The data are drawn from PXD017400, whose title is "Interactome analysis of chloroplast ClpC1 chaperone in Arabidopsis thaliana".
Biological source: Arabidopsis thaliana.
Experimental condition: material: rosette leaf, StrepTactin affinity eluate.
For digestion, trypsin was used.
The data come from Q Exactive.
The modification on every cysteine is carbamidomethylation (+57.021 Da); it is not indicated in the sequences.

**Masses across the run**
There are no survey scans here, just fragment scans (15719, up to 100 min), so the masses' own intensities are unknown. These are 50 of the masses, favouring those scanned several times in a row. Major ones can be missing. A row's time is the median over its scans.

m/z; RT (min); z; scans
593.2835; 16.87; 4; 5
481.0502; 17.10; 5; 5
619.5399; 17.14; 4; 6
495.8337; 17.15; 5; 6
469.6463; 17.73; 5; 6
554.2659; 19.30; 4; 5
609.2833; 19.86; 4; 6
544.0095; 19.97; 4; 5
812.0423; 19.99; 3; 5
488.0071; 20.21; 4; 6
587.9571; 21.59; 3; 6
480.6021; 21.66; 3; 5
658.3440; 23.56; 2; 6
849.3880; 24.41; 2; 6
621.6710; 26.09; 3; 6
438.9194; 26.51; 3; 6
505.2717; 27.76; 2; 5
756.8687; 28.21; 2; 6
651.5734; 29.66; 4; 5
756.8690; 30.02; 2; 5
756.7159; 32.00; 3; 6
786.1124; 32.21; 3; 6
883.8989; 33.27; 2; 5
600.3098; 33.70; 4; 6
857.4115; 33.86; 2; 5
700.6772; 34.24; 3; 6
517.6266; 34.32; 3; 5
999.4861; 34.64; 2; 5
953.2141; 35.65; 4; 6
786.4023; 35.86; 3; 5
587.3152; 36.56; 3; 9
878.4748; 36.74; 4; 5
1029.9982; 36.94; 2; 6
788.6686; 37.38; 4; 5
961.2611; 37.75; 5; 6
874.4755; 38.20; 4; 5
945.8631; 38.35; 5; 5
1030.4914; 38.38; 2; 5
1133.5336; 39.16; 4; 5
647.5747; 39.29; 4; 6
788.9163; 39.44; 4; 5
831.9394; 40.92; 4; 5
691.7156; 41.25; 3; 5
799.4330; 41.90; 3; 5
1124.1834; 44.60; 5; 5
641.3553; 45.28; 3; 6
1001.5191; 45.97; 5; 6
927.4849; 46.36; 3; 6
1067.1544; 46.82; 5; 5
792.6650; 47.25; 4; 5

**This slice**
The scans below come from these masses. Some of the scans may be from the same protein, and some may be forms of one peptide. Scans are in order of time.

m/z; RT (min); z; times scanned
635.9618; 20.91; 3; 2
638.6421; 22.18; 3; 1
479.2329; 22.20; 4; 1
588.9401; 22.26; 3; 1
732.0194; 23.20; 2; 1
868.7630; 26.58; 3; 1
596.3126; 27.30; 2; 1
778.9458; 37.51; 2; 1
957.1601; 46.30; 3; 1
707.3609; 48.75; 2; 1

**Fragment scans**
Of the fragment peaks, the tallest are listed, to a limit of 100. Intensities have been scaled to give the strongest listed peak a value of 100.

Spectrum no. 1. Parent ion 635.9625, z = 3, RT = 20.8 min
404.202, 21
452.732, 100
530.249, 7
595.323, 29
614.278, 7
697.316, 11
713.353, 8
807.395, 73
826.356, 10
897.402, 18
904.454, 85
Plausible peptides:
1. YYSVTNEIEGAIEMMR	weak
From: Pentatricopeptide repeat-containing protein At1g77405 (At1g77405, Q1PFC5), if the peptide is right
Peaks accounted for:
m/z 404.202: y7^2
m/z 614.278: b5
m/z 697.316: y12^2
m/z 807.395: y7

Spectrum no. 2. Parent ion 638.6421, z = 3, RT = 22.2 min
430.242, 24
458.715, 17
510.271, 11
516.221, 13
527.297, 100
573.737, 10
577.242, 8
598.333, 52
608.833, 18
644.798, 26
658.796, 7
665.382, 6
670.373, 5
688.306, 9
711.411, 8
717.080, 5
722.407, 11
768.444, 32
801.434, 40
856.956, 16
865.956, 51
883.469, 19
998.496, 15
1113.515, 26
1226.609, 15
Plausible peptides:
1. HGSYDKLDDDGLAPPGTR	very strong
From: DNA-directed RNA polymerase II subunit 2 (NRPB2, P38420)
Peaks accounted for:
m/z 430.242: y4
m/z 458.715: b8^2
m/z 510.271: y5-NH3
m/z 516.221: b9^2
m/z 527.297: y5
m/z 573.737: b10^2
m/z 598.333: y6
m/z 658.796: b12^2
m/z 688.306: b6
m/z 711.411: y7
m/z 768.444: y8
m/z 883.469: y9
m/z 998.496: y10
m/z 1113.515: y11
m/z 1226.609: y12

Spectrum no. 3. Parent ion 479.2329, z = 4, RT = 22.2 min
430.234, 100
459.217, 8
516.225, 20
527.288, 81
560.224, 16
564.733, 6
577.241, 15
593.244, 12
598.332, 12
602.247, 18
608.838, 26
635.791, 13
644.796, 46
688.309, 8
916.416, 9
The same neutral mass as scan 2, in a different charge state and at about the same time. Shared peaks include that scan's b6, b9^2, y4, y5 and y6.
Plausible peptides:
1. HGSYDKLDDDGLAPPGTR	strong
From: DNA-directed RNA polymerase II subunit 2 (NRPB2, P38420)
Peaks accounted for:
m/z 430.234: y4
m/z 516.225: b9^2
m/z 527.288: y5
m/z 564.733: b10-H2O^2
m/z 593.244: b11-H2O^2
m/z 598.332: y6
m/z 602.247: b11^2
m/z 688.309: b6
m/z 916.416: b8

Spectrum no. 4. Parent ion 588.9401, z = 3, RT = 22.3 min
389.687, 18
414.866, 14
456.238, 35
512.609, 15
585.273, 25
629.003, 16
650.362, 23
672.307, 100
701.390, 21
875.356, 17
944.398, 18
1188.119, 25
Plausible peptides:
1. SDFHGYVSSISESHGR	weak
From: Vacuolar protein sorting-associated protein 54, chloroplastic (VPS54, F4JT76), if the peptide is right
Peaks accounted for:
m/z 456.238: y4
m/z 585.273: y5
m/z 672.307: y6
m/z 875.356: b8-H2O

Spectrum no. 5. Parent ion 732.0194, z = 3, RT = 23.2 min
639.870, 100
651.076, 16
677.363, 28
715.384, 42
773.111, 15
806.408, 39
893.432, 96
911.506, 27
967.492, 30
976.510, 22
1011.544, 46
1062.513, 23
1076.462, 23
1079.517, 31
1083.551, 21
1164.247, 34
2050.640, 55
Plausible peptides:
1. MEELRAESQQVSESSGTIGR	weak
From: Exocyst complex component SEC10a (SEC10a, X5JA13) (or a close relative), if the peptide is right
Peaks accounted for:
m/z 677.363: y7
m/z 806.408: y8
m/z 893.432: y9
m/z 967.492: y18^2

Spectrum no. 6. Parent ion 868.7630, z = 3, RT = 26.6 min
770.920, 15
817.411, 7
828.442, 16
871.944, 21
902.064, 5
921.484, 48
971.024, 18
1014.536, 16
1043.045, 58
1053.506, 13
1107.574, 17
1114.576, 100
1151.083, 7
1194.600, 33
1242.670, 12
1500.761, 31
Plausible peptides:
1. SESSEGSVVSDAQVKPTVSPESLER	very strong
From: Vacuolar protein sorting-associated protein 54, chloroplastic (VPS54, F4JT76)
Peaks accounted for:
m/z 770.920: y14^2
m/z 817.411: y7
m/z 828.442: y15^2
m/z 871.944: y16^2
m/z 921.484: y17^2
m/z 971.024: y18^2
m/z 1014.536: y19^2
m/z 1043.045: y20^2
m/z 1107.574: y21^2
m/z 1114.576: y10
m/z 1151.083: y22^2
m/z 1194.600: y23^2
m/z 1242.670: y11

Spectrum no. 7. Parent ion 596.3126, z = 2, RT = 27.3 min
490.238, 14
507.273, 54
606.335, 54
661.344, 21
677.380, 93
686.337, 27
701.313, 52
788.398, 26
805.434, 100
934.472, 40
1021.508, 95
Plausible peptides:
1. GLSEQAVNAFR	very strong
From: Pentatricopeptide repeat-containing protein At5g42310, chloroplastic (CRP1, Q8L844)
Peaks accounted for:
m/z 490.238: y4-NH3
m/z 507.273: y4
m/z 606.335: y5
m/z 677.380: y6
m/z 788.398: y7-NH3
m/z 805.434: y7
m/z 934.472: y8
m/z 1021.508: y9

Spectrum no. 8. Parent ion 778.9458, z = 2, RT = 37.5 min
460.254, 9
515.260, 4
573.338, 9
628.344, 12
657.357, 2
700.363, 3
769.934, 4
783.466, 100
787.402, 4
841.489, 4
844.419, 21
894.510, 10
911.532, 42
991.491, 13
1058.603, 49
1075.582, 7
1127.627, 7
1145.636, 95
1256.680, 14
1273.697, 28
Plausible peptides:
1. LGIQSFQPILVEGR	very strong
From: DNA-directed RNA polymerase subunit beta' (rpoC1, P56763)
Peaks accounted for:
m/z 460.254: y4
m/z 573.338: y5
m/z 628.344: b6-H2O
m/z 769.934: precursor-H2O^2
m/z 783.466: y7
m/z 894.510: y8-NH3
m/z 911.532: y8
m/z 1058.603: y9
m/z 1127.627: y10-H2O
m/z 1145.636: y10
m/z 1256.680: y11-NH3
m/z 1273.697: y11

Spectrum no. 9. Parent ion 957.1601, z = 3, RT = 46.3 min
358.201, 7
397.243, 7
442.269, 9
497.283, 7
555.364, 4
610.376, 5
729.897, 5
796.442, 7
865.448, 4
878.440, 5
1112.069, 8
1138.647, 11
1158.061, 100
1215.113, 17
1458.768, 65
Plausible peptides:
1. ATGVLLPGDDIGSDSFWQLTWLHVNK	weak
From: ARF guanine-nucleotide exchange factor GNL1 (GNL1, Q9FLY5), if the peptide is right
Peaks accounted for:
m/z 442.269: b5
m/z 497.283: y4
m/z 610.376: y5
m/z 796.442: y6
m/z 1138.647: y9
m/z 1158.061: y20^2

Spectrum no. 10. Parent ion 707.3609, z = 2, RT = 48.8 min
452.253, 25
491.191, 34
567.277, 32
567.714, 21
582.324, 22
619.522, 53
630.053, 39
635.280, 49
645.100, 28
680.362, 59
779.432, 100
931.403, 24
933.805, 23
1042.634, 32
Plausible peptides:
1. (-17.03)-QFYNVVIDTFGK	strong
From: Pentatricopeptide repeat-containing protein At5g42310, chloroplastic (CRP1, Q8L844)
Peaks accounted for:
m/z 452.253: y4
m/z 567.277: y5
m/z 635.280: b5
m/z 680.362: y6
m/z 779.432: y7

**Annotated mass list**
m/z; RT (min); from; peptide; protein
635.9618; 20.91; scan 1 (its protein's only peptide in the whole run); YYSVTNEIEGAIEMMR (uncertain); At1g77405, if the peptide is right (rests on one peptide)
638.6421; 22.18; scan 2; HGSYDKLDDDGLAPPGTR; NRPB2
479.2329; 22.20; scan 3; HGSYDKLDDDGLAPPGTR; NRPB2
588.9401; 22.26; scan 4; SDFHGYVSSISESHGR (uncertain); VPS54, if the peptide is right
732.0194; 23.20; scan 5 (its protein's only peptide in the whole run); MEELRAESQQVSESSGTIGR (uncertain); SEC10a (or a close relative), if the peptide is right (rests on one peptide)
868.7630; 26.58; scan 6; SESSEGSVVSDAQVKPTVSPESLER; VPS54
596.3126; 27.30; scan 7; GLSEQAVNAFR; CRP1
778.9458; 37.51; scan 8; LGIQSFQPILVEGR; rpoC1
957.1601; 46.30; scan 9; ATGVLLPGDDIGSDSFWQLTWLHVNK (uncertain); GNL1, if the peptide is right
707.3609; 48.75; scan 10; (-17.03)-QFYNVVIDTFGK; CRP1

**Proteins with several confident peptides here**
- Scans 7 and 10: 2 peptides of Pentatricopeptide repeat-containing protein At5g42310, chloroplastic (CRP1, Q8L844). These scans cover residues 445-456 and 598-608 of its 709 residues.